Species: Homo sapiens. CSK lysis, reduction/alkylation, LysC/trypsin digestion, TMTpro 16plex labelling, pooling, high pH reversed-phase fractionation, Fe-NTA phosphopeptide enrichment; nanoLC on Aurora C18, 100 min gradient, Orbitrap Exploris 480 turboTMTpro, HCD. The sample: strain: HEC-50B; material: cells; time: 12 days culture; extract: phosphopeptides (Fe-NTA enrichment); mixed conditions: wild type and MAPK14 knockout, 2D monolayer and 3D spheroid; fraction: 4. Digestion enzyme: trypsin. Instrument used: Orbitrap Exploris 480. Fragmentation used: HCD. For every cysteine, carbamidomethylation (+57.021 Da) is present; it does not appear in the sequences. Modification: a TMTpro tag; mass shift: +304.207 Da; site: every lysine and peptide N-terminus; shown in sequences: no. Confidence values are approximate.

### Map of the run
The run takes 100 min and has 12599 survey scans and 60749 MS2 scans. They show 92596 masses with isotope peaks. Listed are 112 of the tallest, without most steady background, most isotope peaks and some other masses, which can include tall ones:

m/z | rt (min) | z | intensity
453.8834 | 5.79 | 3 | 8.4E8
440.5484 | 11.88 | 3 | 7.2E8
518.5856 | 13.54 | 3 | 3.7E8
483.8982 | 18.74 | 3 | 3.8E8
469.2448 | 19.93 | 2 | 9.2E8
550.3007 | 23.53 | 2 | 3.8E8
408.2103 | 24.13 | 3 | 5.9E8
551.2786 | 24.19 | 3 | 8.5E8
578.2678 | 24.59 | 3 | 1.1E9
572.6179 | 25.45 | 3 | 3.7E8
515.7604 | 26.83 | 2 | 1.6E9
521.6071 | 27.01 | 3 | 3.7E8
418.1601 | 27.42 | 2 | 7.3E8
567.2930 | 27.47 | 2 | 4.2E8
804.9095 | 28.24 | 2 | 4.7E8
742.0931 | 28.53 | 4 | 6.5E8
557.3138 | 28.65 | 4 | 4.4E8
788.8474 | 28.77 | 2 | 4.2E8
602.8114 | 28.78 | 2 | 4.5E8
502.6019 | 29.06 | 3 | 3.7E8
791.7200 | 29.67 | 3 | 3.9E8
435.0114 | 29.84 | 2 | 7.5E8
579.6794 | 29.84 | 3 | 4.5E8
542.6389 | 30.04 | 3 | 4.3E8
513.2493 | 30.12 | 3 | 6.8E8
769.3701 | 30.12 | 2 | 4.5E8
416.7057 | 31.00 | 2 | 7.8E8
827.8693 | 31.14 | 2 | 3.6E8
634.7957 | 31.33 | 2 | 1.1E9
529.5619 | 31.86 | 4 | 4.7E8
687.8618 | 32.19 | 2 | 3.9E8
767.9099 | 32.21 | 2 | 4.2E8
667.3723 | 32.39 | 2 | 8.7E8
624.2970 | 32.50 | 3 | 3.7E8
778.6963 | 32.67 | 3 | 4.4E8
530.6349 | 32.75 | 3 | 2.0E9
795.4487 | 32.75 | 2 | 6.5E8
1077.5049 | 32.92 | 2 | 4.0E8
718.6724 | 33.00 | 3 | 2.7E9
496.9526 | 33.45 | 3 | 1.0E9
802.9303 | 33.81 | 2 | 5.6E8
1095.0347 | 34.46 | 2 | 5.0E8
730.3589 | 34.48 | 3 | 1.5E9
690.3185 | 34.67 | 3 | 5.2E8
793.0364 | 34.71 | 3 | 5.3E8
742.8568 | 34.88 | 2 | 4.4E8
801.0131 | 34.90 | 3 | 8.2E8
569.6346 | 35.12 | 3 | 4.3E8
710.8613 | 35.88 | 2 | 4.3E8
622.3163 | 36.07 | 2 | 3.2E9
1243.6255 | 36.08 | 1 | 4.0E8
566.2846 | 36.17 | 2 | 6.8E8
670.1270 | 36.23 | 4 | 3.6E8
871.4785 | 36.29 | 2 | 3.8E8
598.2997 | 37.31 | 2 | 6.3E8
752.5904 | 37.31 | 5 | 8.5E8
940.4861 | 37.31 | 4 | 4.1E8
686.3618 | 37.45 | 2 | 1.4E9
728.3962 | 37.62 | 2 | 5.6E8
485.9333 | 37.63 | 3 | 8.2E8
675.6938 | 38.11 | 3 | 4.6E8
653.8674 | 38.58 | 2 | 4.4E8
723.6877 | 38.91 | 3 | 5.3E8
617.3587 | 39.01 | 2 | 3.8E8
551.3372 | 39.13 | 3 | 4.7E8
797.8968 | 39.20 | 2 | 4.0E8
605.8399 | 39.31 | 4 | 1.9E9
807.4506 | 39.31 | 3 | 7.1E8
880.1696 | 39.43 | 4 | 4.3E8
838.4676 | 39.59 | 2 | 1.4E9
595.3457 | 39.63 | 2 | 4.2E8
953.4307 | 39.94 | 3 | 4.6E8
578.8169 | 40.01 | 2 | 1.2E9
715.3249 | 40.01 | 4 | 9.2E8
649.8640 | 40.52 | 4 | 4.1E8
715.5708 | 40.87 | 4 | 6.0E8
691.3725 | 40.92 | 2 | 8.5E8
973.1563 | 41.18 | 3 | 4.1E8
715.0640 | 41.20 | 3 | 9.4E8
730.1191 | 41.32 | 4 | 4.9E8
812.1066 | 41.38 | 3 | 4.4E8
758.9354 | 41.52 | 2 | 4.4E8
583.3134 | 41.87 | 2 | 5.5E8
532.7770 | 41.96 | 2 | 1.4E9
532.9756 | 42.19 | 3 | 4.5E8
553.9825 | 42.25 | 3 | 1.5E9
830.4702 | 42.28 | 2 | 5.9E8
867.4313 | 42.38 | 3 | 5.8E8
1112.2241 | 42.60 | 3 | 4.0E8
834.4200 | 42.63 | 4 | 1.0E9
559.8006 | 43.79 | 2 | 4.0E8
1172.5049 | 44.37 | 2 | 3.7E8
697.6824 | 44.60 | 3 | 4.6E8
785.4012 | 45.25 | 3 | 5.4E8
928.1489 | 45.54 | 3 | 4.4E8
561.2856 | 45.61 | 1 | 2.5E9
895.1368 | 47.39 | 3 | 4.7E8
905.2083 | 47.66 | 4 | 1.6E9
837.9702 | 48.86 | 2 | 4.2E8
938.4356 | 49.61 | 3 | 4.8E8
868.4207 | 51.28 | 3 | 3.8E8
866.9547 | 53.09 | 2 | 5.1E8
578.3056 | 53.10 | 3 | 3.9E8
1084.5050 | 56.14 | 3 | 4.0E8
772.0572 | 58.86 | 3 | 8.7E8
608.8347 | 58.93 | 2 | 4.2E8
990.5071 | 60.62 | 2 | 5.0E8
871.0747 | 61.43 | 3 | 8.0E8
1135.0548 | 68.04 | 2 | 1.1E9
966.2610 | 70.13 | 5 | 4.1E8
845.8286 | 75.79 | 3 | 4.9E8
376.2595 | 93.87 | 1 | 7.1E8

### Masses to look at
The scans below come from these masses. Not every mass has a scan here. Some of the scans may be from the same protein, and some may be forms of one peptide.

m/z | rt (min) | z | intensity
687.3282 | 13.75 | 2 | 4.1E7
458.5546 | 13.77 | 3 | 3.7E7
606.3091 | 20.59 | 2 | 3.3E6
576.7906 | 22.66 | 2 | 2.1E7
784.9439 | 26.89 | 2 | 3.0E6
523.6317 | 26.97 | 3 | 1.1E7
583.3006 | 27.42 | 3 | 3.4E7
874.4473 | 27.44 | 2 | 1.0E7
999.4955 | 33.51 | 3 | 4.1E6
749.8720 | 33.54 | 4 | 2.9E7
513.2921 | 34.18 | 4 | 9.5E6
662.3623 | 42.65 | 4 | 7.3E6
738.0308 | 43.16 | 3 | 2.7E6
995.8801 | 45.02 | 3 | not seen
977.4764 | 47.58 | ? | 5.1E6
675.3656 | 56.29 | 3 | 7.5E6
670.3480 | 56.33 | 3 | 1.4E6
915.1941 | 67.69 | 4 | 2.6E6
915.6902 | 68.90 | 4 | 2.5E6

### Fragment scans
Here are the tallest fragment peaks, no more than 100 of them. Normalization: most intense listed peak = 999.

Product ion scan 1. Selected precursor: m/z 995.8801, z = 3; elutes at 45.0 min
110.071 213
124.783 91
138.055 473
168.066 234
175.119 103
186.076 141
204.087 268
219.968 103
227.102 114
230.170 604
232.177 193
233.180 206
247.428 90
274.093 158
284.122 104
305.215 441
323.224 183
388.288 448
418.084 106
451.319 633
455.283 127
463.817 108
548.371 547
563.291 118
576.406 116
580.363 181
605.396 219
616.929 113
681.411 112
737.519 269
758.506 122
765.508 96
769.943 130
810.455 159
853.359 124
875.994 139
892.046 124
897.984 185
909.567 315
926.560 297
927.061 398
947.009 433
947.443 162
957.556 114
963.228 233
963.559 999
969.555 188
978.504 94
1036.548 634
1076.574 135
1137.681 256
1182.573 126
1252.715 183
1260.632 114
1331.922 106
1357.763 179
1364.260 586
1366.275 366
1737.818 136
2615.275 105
Possible sequences: {"KGDIDNVKS(+79.97)PEETEK": 0.99}
From: Nucleosome-remodeling factor subunit BPTF (BPTF, Q12830)
Fragment annotation: y1 at 451.319; y2 at 580.363; y3 at 681.411; y4 at 810.455; y6 at 1036.548; b1 at 737.519; b3 at 909.567; b3 2+ at 455.283; b5 at 1137.681; b8 2+ at 892.046; y10-H3PO4 2+ at 875.994; b9-H3PO4 2+ at 926.560; prec-H3PO4 3+ at 963.228; cleaved tag at 305.215; b9-H3PO4 2+ M+1 at 927.061

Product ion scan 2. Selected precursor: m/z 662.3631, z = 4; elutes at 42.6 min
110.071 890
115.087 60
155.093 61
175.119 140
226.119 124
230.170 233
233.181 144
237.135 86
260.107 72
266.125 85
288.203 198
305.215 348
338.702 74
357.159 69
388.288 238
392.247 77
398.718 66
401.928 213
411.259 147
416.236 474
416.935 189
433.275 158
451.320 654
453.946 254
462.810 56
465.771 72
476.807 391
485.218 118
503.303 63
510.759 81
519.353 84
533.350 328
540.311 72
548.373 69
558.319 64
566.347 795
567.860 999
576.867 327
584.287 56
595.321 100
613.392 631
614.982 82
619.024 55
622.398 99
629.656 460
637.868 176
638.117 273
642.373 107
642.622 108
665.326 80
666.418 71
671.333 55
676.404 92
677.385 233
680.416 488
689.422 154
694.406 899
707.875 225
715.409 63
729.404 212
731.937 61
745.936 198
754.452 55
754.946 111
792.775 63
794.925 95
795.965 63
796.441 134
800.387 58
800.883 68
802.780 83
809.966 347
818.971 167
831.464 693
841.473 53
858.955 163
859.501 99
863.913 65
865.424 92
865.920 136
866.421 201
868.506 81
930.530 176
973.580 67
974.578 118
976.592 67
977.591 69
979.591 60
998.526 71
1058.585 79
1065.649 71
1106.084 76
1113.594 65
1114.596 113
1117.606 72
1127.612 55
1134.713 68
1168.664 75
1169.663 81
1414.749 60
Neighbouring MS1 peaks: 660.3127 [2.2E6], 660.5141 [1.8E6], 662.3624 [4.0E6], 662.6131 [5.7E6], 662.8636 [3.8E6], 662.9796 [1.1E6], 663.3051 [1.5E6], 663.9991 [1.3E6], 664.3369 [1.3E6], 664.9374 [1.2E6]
Possible sequences: {"QSKLS(+79.97)PQMQVHQDK": 0.99}
From: Nucleosome-remodeling factor subunit BPTF (BPTF, Q12830)
Fragment annotation: y1 at 451.320; y2 at 566.347; y3 at 694.406; y4 at 831.464; y4 2+ at 416.236; y5 at 930.530; y5 2+ at 465.771; y6 at 1058.585; y7 2+ at 595.321; y9 at 1414.749; y9 2+ at 707.875; b1 at 433.275; b3 2+ at 476.807; b4 2+ at 533.350; b7 2+ at 729.404; b8 2+ at 794.925; b9 2+ at 858.955; y3-NH3 at 677.385; y3-H2O 2+ at 338.702; b5-H3PO4 at 1134.713; b5-H3PO4 2+ at 567.860; b7-H3PO4 2+ at 680.416; b8-H3PO4 2+ at 745.936; b9-H3PO4 2+ at 809.966; b10-H3PO4 2+ at 859.501; prec-H3PO4 4+ at 637.868; internal PQ at 226.119; internal VH at 237.135; internal QM at 260.107; internal HQ at 266.125; internal PQM at 357.159; internal PQMQ at 485.218; internal PQMQV at 584.287; immonium H at 110.071; cleaved tag at 305.215; prec-H3PO4 4+ M+1 at 638.117

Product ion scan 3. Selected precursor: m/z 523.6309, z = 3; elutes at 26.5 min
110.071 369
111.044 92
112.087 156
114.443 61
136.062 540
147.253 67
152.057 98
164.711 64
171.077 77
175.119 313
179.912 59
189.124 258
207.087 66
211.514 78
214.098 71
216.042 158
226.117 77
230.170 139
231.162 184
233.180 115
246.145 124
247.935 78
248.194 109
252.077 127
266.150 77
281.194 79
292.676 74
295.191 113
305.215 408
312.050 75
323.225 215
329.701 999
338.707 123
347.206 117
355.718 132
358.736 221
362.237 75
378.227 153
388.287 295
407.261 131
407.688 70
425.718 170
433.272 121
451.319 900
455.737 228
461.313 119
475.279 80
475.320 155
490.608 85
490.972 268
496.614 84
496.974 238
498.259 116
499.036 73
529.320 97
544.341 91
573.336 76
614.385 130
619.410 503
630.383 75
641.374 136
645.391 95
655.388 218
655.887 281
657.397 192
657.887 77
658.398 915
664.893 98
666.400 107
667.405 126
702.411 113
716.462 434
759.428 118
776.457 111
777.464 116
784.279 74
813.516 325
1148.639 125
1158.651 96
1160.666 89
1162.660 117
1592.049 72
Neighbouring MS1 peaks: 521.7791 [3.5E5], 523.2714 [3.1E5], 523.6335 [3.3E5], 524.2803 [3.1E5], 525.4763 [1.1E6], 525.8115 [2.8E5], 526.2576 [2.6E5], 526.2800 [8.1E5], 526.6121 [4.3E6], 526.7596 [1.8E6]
Possible sequences: {"RQS(+79.97)PPPAK": 0.99}
From: Zinc finger CCCH domain-containing protein 18 (ZC3H18, Q86VM9)
Fragment annotation: y1 at 451.319; y3 at 619.410; y4 at 716.462; y4 2+ at 358.736; y5 at 813.516; y5 2+ at 407.261; b1 at 461.313; b1 2+ at 231.162; b2 2+ at 295.191; b3-H3PO4 at 658.398; b3-H3PO4 2+ at 329.701; b4-H3PO4 2+ at 378.227; b6-H3PO4 2+ at 475.279; prec-H3PO4 3+ at 490.972; internal PPA at 266.150; immonium R-NH3 at 112.087; cleaved tag at 305.215

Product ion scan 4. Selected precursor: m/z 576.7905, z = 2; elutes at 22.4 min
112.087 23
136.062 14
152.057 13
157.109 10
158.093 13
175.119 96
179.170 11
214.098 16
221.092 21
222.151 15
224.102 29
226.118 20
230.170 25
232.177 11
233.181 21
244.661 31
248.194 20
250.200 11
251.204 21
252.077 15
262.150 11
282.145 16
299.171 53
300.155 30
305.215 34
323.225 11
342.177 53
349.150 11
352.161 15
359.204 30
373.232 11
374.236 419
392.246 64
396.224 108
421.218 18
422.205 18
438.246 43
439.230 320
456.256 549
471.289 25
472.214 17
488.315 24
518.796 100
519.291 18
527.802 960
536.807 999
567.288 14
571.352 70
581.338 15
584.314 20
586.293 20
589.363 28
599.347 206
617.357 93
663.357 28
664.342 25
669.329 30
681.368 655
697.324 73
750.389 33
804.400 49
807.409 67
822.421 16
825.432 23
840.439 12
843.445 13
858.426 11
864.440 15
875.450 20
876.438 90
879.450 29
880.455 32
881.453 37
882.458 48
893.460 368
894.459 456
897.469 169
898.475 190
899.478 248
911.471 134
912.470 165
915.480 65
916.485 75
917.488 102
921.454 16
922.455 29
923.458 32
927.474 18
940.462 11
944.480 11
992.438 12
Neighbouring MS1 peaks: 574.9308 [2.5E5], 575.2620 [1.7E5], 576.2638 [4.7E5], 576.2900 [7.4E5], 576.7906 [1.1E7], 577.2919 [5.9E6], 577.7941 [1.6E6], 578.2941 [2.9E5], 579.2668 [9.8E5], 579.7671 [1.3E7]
Possible sequences: {"S(+79.97)PQPPSR": 0.99}
From: Zinc finger CCCH domain-containing protein 18 (ZC3H18, Q86VM9)
Fragment annotation: y1 at 175.119; y2 at 262.150; y3 at 359.204; y4 at 456.256; y5 at 584.314; y6 at 681.368; b1 at 472.214; b3 at 697.324; y1-H2O at 157.109; y1-NH3 at 158.093; y3-NH3 at 342.177; y4-H2O at 438.246; y4-NH3 at 439.230; y5-NH3 at 567.288; y6-H2O at 663.357; y6-NH3 at 664.342; b2-H3PO4 at 471.289; b3-H3PO4 at 599.347; a3 at 669.329; prec-H3PO4 2+ at 527.802; internal PPS at 282.145; immonium R-NH3 at 112.087; cleaved tag at 305.215

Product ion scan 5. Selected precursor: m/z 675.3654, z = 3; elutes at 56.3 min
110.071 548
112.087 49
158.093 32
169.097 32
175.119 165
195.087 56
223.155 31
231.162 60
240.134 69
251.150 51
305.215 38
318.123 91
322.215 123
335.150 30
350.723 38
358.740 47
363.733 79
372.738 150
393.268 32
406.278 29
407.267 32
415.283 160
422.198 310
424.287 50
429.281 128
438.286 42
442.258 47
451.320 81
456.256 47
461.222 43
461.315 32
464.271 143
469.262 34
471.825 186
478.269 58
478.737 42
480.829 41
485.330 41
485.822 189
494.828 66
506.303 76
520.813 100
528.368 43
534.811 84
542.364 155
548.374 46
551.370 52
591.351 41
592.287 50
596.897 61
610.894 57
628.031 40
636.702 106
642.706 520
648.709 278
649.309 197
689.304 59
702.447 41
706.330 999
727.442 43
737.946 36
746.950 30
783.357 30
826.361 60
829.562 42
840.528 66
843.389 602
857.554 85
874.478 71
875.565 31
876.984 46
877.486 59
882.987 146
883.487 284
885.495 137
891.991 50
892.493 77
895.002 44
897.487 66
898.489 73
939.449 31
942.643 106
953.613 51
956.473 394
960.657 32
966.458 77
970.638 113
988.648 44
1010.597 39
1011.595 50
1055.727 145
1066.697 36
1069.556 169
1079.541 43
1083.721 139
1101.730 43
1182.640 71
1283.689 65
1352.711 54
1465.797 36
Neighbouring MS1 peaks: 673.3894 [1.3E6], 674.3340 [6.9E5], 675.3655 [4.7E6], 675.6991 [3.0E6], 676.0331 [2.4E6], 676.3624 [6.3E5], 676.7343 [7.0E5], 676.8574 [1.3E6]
Possible sequences: {"RLS(+79.97)TLILHGGGTVCR": 0.99}
From: Telomeric repeat-binding factor 2-interacting protein 1 (TERF2IP, Q9NYB0)
Fragment annotation: y1 at 175.119; y2 at 335.150; y5 at 592.287; y6 at 649.309; y7 at 706.330; y8 at 843.389; y8 2+ at 422.198; y9 at 956.473; y9 2+ at 478.737; y10 at 1069.556; y11 at 1182.640; y12 at 1283.689; b1 at 461.315; b1 2+ at 231.162; b5 2+ at 478.269; b6 2+ at 534.811; b7 2+ at 591.351; y1-NH3 at 158.093; y2-NH3 at 318.123; y7-NH3 at 689.304; y8-NH3 at 826.361; y9-NH3 at 939.449; y13-H3PO4 at 1352.711; y14-H3PO4 at 1465.797; b3-H3PO4 2+ at 322.215; b4-H3PO4 2+ at 372.738; b5-H3PO4 at 857.554; b5-H3PO4 2+ at 429.281; b5-H2O 2+ at 469.262; b6-H3PO4 at 970.638; b6-H3PO4 2+ at 485.822; b7-H3PO4 at 1083.721; b7-H3PO4 2+ at 542.364; b8-H3PO4 2+ at 610.894; b12-H3PO4 2+ at 746.950; prec-H3PO4 3+ at 642.706; internal HG at 195.087; internal LH-CO at 223.155; internal LH at 251.150; immonium H at 110.071; immonium R-NH3 at 112.087; cleaved tag at 305.215

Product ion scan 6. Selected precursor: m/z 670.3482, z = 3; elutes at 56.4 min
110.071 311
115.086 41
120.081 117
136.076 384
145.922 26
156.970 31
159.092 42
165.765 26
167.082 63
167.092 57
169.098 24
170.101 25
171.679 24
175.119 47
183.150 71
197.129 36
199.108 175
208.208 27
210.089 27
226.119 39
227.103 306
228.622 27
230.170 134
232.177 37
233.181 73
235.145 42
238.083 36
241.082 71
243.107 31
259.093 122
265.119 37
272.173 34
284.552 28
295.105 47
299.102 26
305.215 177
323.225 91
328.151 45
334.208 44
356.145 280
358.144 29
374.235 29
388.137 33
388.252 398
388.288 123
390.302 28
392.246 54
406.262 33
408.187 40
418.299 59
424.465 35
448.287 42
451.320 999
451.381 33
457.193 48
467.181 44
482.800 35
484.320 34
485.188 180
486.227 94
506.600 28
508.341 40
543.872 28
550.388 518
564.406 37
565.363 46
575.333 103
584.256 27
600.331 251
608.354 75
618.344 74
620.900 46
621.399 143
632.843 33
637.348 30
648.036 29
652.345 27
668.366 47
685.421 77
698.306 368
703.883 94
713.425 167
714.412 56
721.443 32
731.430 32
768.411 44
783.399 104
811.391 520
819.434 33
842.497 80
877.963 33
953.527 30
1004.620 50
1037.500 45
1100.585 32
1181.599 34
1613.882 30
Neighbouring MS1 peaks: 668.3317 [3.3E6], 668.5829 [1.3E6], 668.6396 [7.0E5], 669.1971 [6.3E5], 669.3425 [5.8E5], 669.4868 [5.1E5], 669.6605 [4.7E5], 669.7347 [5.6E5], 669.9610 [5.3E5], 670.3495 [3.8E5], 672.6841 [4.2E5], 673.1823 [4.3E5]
Possible sequences: {"T(+79.97)PDLPEEEYVK with an M+1 precursor": 0.99}
From: Telomeric repeat-binding factor 2-interacting protein 1 (TERF2IP, Q9NYB0)
Fragment annotation: y1 at 451.320; y2 at 550.388; y4 at 842.497; y6 at 1100.585; b1 at 486.227; b3 at 698.306; b4 at 811.391; b6 at 1037.500; y5-H2O at 953.527; b3-H3PO4 at 600.331; b4-H3PO4 at 713.425; a4 at 783.399; prec-H3PO4 3+ at 637.348; internal PEE at 356.145; internal EEE at 388.137; internal PEEE at 485.188; immonium Y at 136.076; cleaved tag at 305.215

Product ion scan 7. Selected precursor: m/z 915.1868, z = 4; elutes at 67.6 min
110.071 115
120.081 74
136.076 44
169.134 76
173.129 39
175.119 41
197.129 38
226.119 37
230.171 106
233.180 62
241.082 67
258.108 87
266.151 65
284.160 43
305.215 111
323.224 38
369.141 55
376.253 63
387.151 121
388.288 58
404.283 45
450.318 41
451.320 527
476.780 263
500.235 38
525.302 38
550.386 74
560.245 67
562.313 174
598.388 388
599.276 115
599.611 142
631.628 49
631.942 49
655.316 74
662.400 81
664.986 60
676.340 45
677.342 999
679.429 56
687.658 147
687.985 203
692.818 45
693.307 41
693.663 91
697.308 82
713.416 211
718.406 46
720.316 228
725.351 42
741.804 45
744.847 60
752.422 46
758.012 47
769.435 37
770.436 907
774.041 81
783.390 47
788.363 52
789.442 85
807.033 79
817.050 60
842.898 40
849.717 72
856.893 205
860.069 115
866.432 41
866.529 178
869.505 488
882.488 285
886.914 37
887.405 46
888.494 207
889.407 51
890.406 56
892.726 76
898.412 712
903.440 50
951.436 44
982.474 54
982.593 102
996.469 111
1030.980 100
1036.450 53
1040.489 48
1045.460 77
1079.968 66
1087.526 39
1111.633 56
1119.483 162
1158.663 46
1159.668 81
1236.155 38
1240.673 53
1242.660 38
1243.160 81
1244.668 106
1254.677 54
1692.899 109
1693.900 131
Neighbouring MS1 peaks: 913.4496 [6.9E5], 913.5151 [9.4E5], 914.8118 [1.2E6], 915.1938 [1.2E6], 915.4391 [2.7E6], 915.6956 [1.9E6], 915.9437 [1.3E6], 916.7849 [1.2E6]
Possible sequences: {"AADDPENGERESHT(+79.97)PVSIQEEIVGDFK": 0.90}
From: Nucleosome-remodeling factor subunit BPTF (BPTF, Q12830)
Fragment annotation: y1 at 451.320; y2 at 598.388; y3 at 713.416; y4 at 770.436; y5 at 869.505; y6 at 982.593; y7 at 1111.633; y8 at 1240.673; b1 at 376.253; b3 at 562.313; b4 at 677.342; b6 at 903.440; b11 2+ at 744.847; b12 2+ at 788.363; b13 2+ at 856.893; b14 3+ at 631.942; b16 2+ at 1045.460; b16 3+ at 697.308; b20 3+ at 849.717; b21 3+ at 892.726; y4-H2O at 752.422; b14-H3PO4 2+ at 898.412; b16-H3PO4 2+ at 996.469; b16-H2O 2+ at 1036.450; b17-H2O 2+ at 1079.968; internal PV-CO at 169.134; internal PV at 197.129; internal QE at 258.108; internal PVS-H2O at 266.151; internal PVS at 284.160; internal QEE-H2O at 369.141; internal QEE at 387.151; internal IQEE at 500.235; internal PVSIQ at 525.302; immonium H at 110.071; immonium F at 120.081; cleaved tag at 305.215

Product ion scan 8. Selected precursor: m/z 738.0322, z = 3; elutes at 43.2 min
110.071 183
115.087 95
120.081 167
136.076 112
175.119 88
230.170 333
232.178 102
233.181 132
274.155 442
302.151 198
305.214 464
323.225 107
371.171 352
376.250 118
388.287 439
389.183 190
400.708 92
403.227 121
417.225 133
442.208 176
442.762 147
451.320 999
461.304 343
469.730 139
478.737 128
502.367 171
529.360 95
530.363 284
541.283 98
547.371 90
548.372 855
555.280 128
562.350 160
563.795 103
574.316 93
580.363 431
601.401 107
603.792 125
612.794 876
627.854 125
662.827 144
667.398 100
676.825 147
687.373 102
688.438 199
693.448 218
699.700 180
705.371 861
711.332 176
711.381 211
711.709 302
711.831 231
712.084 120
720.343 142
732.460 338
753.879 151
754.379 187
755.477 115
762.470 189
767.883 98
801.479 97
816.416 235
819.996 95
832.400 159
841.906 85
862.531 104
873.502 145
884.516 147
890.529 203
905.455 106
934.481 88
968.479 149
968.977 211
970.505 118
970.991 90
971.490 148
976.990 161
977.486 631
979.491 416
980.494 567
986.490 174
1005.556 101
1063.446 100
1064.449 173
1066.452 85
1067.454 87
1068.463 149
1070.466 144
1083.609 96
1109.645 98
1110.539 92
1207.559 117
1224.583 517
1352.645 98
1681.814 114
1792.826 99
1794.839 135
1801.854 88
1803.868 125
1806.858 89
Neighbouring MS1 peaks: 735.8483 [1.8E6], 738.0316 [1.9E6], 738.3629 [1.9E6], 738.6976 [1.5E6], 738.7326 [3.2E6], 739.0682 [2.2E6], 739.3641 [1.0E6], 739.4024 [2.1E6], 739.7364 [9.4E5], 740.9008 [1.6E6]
Possible sequences: {"NREEFEDQS(+79.97)LEK": 0.99}
From: Nucleosome-remodeling factor subunit BPTF (BPTF, Q12830)
Fragment annotation: y1 at 451.320; y2 at 580.363; y3 at 693.448; b4 2+ at 417.225; b6 2+ at 555.280; b7 at 1224.583; b7 2+ at 612.794; b8 at 1352.645; b8 2+ at 676.825; y2-H2O at 562.350; y4-H3PO4 at 762.470; y5-H3PO4 at 890.529; y5-H2O at 970.505; y6-H3PO4 at 1005.556; b3-NH3 at 687.373; b4-NH3 at 816.416; b7-NH3 at 1207.559; b7-H2O 2+ at 603.792; b9-H3PO4 2+ at 711.332; b10-H3PO4 2+ at 767.883; b11-H3PO4 2+ at 832.400; prec-H3PO4 3+ at 705.371; immonium F at 120.081; cleaved tag at 305.214; b9-H3PO4 2+ M+1 at 711.831

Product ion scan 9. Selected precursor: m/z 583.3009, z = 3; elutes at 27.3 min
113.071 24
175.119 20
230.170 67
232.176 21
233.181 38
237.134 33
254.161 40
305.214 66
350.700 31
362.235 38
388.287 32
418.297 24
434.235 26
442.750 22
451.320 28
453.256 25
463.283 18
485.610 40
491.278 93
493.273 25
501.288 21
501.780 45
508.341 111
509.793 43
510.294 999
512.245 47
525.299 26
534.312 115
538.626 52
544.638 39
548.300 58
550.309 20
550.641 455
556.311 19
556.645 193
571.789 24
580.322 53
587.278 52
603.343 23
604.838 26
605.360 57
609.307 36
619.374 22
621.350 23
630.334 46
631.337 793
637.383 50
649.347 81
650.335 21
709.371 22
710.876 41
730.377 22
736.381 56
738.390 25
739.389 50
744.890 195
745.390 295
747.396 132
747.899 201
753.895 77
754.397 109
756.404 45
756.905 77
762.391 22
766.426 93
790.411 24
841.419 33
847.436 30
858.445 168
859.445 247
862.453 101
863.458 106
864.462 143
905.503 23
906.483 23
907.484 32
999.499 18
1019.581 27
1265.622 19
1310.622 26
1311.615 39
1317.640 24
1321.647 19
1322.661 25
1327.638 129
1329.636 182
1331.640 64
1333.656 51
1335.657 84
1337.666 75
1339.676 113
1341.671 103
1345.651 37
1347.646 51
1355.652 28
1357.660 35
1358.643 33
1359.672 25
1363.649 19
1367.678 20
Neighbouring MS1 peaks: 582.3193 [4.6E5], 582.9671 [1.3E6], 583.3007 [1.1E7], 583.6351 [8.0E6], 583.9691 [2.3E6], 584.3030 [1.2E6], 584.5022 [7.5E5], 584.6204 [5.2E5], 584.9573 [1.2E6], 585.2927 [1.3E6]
Possible sequences: {"GEGT(+79.97)PREEGK": 0.99}
From: Zinc finger CCCH domain-containing protein 18 (ZC3H18, Q86VM9)
Fragment annotation: y1 at 451.320; y2 at 508.341; y3 at 637.383; y4 at 766.426; y6 at 1019.581; y6 2+ at 510.294; b1 at 362.235; b2 at 491.278; b3 at 548.300; y3-H2O at 619.374; y5-NH3 at 905.503; y5-NH3 2+ at 453.256; y6-H2O 2+ at 501.288; y6-NH3 2+ at 501.780; y8-H3PO4 2+ at 580.322; b4-H3PO4 at 631.337; b6-H3PO4 2+ at 442.750; b8-H3PO4 2+ at 571.789; a2 at 463.283; prec-H3PO4 3+ at 550.641; internal PREE at 512.245; cleaved tag at 305.214

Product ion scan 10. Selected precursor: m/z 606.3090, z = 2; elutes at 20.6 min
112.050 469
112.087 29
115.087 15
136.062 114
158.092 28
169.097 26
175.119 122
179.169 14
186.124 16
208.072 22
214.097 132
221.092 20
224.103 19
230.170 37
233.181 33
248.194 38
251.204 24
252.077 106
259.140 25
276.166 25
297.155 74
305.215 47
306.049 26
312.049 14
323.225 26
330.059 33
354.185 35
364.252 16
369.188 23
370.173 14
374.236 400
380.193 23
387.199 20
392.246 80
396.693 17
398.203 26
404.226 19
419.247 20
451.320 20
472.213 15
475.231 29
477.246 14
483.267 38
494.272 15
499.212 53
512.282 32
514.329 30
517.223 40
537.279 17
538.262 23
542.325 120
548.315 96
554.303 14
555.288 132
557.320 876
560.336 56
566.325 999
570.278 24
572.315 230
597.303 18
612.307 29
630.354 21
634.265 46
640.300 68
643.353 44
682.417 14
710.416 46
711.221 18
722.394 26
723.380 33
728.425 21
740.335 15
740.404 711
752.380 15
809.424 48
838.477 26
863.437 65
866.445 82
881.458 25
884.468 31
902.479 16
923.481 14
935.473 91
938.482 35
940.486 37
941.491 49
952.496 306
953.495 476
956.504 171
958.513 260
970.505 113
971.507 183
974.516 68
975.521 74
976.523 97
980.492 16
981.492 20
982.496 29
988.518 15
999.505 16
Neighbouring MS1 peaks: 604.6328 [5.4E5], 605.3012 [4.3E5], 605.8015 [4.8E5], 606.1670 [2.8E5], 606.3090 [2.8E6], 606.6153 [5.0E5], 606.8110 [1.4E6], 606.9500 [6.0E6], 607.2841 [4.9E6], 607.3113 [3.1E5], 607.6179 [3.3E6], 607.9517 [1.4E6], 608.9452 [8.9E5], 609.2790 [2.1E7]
Possible sequences: {"S(+79.97)PAPAQTR": 0.99}
From: Zinc finger CCCH domain-containing protein 18 (ZC3H18, Q86VM9)
Fragment annotation: y1 at 175.119; y2 at 276.166; y3 at 404.226; y5 at 572.315; y6 at 643.353; y7 at 740.404; b1 at 472.213; b3 at 640.300; y1-NH3 at 158.092; y2-NH3 at 259.140; y3-NH3 at 387.199; y5-H2O at 554.303; y5-NH3 at 555.288; y7-H2O at 722.394; y7-NH3 at 723.380; b3-H3PO4 at 542.325; b5-H3PO4 at 710.416; b6-H3PO4 at 838.477; a3 at 612.307; prec-H3PO4 2+ at 557.320; prec-H2O 2+ at 597.303; internal PAQ at 297.155; internal PAQT at 398.203; immonium R-NH3 at 112.087; cleaved tag at 305.215

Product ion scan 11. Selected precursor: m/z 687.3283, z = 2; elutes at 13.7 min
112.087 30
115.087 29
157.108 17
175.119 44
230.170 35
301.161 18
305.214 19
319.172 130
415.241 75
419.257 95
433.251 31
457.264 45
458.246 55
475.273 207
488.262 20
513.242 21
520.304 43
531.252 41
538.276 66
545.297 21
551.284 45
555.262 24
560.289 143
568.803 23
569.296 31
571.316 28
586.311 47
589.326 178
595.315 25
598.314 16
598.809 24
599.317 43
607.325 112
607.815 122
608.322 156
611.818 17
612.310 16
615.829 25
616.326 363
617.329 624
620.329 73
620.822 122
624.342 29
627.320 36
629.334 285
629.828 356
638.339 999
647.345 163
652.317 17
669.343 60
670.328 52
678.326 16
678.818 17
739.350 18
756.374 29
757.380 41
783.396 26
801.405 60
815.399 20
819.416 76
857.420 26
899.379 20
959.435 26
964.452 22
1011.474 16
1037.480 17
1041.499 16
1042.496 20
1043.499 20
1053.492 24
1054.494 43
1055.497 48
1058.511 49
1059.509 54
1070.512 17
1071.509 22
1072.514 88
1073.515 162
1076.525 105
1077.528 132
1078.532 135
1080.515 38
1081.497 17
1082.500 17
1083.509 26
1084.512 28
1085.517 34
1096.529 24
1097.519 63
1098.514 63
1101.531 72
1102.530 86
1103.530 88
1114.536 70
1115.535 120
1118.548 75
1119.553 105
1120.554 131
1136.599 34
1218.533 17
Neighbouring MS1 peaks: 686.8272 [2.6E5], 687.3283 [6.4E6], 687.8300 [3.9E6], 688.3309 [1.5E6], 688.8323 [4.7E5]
Possible sequences: {"NTS(+79.97)PDRGSR": 0.99}
From: Zinc finger CCCH domain-containing protein 18 (ZC3H18, Q86VM9)
Fragment annotation: y1 at 175.119; y3 at 319.172; y4 at 475.273; b1 at 419.257; b2 at 520.304; b5 at 899.379; y1-H2O at 157.108; y3-H2O at 301.161; y4-H2O at 457.264; y4-NH3 at 458.246; y6-H2O at 669.343; y6-NH3 at 670.328; y7-H3PO4 at 756.374; y8-H3PO4 at 857.420; b3-H3PO4 at 589.326; b5-H3PO4 at 801.405; b6-H2O at 1037.480; b8-H3PO4 2+ at 551.284; prec-H3PO4 2+ at 638.339; prec-H2O 2+ at 678.326; prec-NH3 2+ at 678.818; internal PDRGS at 513.242; immonium R-NH3 at 112.087; cleaved tag at 305.214

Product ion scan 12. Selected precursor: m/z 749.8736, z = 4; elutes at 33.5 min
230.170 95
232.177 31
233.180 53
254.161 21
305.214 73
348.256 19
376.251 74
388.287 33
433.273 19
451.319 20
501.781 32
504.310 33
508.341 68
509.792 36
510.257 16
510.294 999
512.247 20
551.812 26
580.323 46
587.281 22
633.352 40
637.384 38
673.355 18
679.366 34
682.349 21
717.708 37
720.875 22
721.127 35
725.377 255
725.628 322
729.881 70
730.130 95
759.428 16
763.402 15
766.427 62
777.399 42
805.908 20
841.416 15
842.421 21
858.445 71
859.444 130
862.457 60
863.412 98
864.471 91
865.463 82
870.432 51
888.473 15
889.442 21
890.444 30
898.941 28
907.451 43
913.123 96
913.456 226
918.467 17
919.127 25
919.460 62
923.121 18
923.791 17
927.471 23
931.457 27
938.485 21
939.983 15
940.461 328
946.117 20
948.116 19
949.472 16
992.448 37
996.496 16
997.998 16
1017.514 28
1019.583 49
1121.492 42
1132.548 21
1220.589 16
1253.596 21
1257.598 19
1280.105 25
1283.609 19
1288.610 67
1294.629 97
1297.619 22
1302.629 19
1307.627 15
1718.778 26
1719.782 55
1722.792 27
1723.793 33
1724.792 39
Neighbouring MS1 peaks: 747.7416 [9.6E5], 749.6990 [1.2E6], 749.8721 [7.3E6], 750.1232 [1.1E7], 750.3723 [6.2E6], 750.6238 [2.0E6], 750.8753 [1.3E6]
Compared with scan 9, this peptide measures about 1248.58 Da heavier. Recurring here: that scan's y1, y2, y3, y4, y6 and y6 2+.
Possible sequences: {"AGAEDDEEKGEGT(+79.97)PREEGK": 0.99}
From: Zinc finger CCCH domain-containing protein 18 (ZC3H18, Q86VM9)
Fragment annotation: y1 at 451.319; y2 at 508.341; y3 at 637.384; y4 at 766.427; y6 at 1019.583; y6 2+ at 510.294; b1 at 376.251; b2 at 433.273; b3 at 504.310; b4 at 633.352; b6 at 863.412; b7 at 992.448; b8 at 1121.492; b9 2+ at 777.399; b10 2+ at 805.908; b11 2+ at 870.432; b12 2+ at 898.941; y6-NH3 2+ at 501.781; y7-H3PO4 2+ at 551.812; y8-H3PO4 2+ at 580.323; y10-H3PO4 2+ at 673.355; b13-H3PO4 2+ at 940.461; a1 at 348.256; prec-H3PO4 4+ at 725.377; internal PR at 254.161; internal PREE at 512.247; cleaved tag at 305.214; prec-H3PO4 4+ M+1 at 725.628

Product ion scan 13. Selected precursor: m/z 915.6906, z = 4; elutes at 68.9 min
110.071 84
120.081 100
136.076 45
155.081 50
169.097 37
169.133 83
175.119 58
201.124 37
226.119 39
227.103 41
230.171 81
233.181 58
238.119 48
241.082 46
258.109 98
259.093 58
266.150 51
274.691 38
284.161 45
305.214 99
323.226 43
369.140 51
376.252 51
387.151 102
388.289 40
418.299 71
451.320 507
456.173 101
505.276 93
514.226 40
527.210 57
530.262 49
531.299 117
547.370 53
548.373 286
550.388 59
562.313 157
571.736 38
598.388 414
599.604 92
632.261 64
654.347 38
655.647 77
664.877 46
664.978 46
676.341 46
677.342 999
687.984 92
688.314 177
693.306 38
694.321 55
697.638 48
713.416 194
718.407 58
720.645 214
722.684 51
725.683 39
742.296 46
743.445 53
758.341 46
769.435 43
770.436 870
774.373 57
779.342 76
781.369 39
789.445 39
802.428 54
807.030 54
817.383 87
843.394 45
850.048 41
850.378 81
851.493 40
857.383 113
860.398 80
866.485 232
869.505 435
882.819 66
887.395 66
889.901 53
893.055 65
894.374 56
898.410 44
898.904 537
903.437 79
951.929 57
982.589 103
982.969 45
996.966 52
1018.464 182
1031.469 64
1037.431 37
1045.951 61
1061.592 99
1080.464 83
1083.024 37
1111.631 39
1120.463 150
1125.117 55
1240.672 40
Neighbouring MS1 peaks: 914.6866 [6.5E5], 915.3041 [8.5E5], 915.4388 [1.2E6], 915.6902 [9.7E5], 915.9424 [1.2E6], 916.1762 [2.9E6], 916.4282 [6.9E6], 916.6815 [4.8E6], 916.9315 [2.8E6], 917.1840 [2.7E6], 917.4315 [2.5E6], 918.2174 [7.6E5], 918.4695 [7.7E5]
Possible sequences: {"AADDPEN(+0.98)GERES(+79.97)HTPVSIQEEIVGDFK with an M+1 precursor": 0.90}
From: Nucleosome-remodeling factor subunit BPTF (BPTF, Q12830)
Fragment annotation: y1 at 451.320; y2 at 598.388; y3 at 713.416; y4 at 770.436; y5 at 869.505; y6 at 982.589; y7 at 1111.631; y8 at 1240.672; b1 at 376.252; b3 at 562.313; b4 at 677.342; b6 at 903.437; b7 at 1018.464; b14 3+ at 632.261; b16 2+ at 1045.951; b16 3+ at 697.638; b19 3+ at 807.030; b20 3+ at 850.048; b21 3+ at 893.055; y5-H2O at 851.493; b14-H3PO4 2+ at 898.904; b16-H3PO4 2+ at 996.966; b16-NH3 2+ at 1037.431; b17-H2O 2+ at 1080.464; internal SI at 201.124; internal PE at 227.103; internal EE-H2O at 241.082; internal QE at 258.109; internal EE at 259.093; internal PVS-H2O at 266.150; internal PVS at 284.161; internal QEE-H2O at 369.140; internal QEE at 387.151; internal PVSIQE at 654.347; immonium H at 110.071; immonium F at 120.081; cleaved tag at 305.214; b20 3+ M+1 at 850.378

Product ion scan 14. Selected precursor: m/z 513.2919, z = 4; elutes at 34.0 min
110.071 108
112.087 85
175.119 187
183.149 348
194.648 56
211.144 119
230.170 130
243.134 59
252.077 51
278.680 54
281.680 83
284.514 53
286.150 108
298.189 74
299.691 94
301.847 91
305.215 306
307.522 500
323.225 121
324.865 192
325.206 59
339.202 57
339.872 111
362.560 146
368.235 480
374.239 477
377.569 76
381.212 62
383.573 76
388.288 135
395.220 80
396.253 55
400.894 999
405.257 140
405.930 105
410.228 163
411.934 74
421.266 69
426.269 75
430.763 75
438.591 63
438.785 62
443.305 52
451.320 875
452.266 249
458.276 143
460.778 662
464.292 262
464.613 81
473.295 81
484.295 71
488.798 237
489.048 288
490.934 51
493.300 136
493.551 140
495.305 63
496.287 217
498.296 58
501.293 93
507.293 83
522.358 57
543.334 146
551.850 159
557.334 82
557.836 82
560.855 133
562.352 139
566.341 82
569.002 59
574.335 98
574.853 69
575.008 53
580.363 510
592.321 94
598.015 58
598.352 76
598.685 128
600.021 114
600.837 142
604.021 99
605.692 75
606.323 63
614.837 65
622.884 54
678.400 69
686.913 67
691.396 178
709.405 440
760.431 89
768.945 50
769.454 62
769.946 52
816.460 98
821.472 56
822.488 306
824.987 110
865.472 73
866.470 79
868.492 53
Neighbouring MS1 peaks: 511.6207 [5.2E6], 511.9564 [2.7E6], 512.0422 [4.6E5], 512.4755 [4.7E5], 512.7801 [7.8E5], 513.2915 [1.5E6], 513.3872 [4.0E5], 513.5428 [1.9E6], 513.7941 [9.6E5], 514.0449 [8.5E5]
Possible sequences: {"HRPRS(+79.97)PILEEK": 0.99}
From: Nucleosome-remodeling factor subunit BPTF (BPTF, Q12830)
Fragment annotation: y1 at 451.320; y2 at 580.363; y3 at 709.405; y4 at 822.488; b2 2+ at 299.691; b4 2+ at 426.269; b4 3+ at 284.514; b7 2+ at 614.837; b7 3+ at 410.228; b9 3+ at 490.934; y2-H2O at 562.352; y2-H2O 2+ at 281.680; y3-H2O at 691.396; b3-NH3 at 678.400; b5-H3PO4 2+ at 460.778; b7-NH3 2+ at 606.323; b9-H3PO4 2+ at 686.913; prec-H3PO4 4+ at 488.798; immonium H at 110.071; immonium R-NH3 at 112.087; cleaved tag at 305.215; prec-H3PO4 4+ M+1 at 489.048

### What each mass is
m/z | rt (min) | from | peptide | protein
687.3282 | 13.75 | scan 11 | NTS(+79.97)PDRGSR | ZC3H18
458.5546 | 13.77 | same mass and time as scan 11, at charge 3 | NTS(+79.97)PDRGSR | ZC3H18
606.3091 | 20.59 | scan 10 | S(+79.97)PAPAQTR | ZC3H18
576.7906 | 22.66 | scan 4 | S(+79.97)PQPPSR | ZC3H18
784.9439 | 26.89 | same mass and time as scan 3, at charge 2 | RQS(+79.97)PPPAK | ZC3H18
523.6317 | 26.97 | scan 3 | RQS(+79.97)PPPAK | ZC3H18
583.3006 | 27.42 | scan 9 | GEGT(+79.97)PREEGK | ZC3H18
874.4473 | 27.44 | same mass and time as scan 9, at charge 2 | GEGT(+79.97)PREEGK | ZC3H18
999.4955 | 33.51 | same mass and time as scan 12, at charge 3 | AGAEDDEEKGEGT(+79.97)PREEGK | ZC3H18
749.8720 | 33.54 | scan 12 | AGAEDDEEKGEGT(+79.97)PREEGK | ZC3H18
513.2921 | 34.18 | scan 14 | HRPRS(+79.97)PILEEK | BPTF
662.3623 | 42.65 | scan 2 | QSKLS(+79.97)PQMQVHQDK | BPTF
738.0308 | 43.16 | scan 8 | NREEFEDQS(+79.97)LEK | BPTF
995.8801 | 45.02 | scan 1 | KGDIDNVKS(+79.97)PEETEK | BPTF
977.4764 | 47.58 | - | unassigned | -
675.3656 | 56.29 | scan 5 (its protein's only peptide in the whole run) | RLS(+79.97)TLILHGGGTVCR | TERF2IP (rests on one peptide)
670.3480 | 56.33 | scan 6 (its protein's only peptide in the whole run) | T(+79.97)PDLPEEEYVK with an M+1 precursor | TERF2IP (rests on one peptide)
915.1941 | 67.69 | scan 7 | AADDPENGERESHT(+79.97)PVSIQEEIVGDFK | BPTF
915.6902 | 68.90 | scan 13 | AADDPEN(+0.98)GERES(+79.97)HTPVSIQEEIVGDFK with an M+1 precursor | BPTF

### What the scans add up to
- Scans 1, 2, 7, 8, 13 and 14: 5 peptides of Nucleosome-remodeling factor subunit BPTF (BPTF, Q12830). These scans cover residues 212-222, 564-578, 593-604, 726-752 and 2366-2379 of its 3046 residues.
- Scans 3, 4, 9, 10, 11 and 12: 6 peptides of Zinc finger CCCH domain-containing protein 18 (ZC3H18, Q86VM9). These scans cover residues 150-168, 487-493, 746-753, 840-847 and 850-858 of its 953 residues.
- Scans 5 and 6: 2 peptides of Telomeric repeat-binding factor 2-interacting protein 1 (TERF2IP, Q9NYB0). These scans cover residues 41-55 and 230-240 of its 399 residues.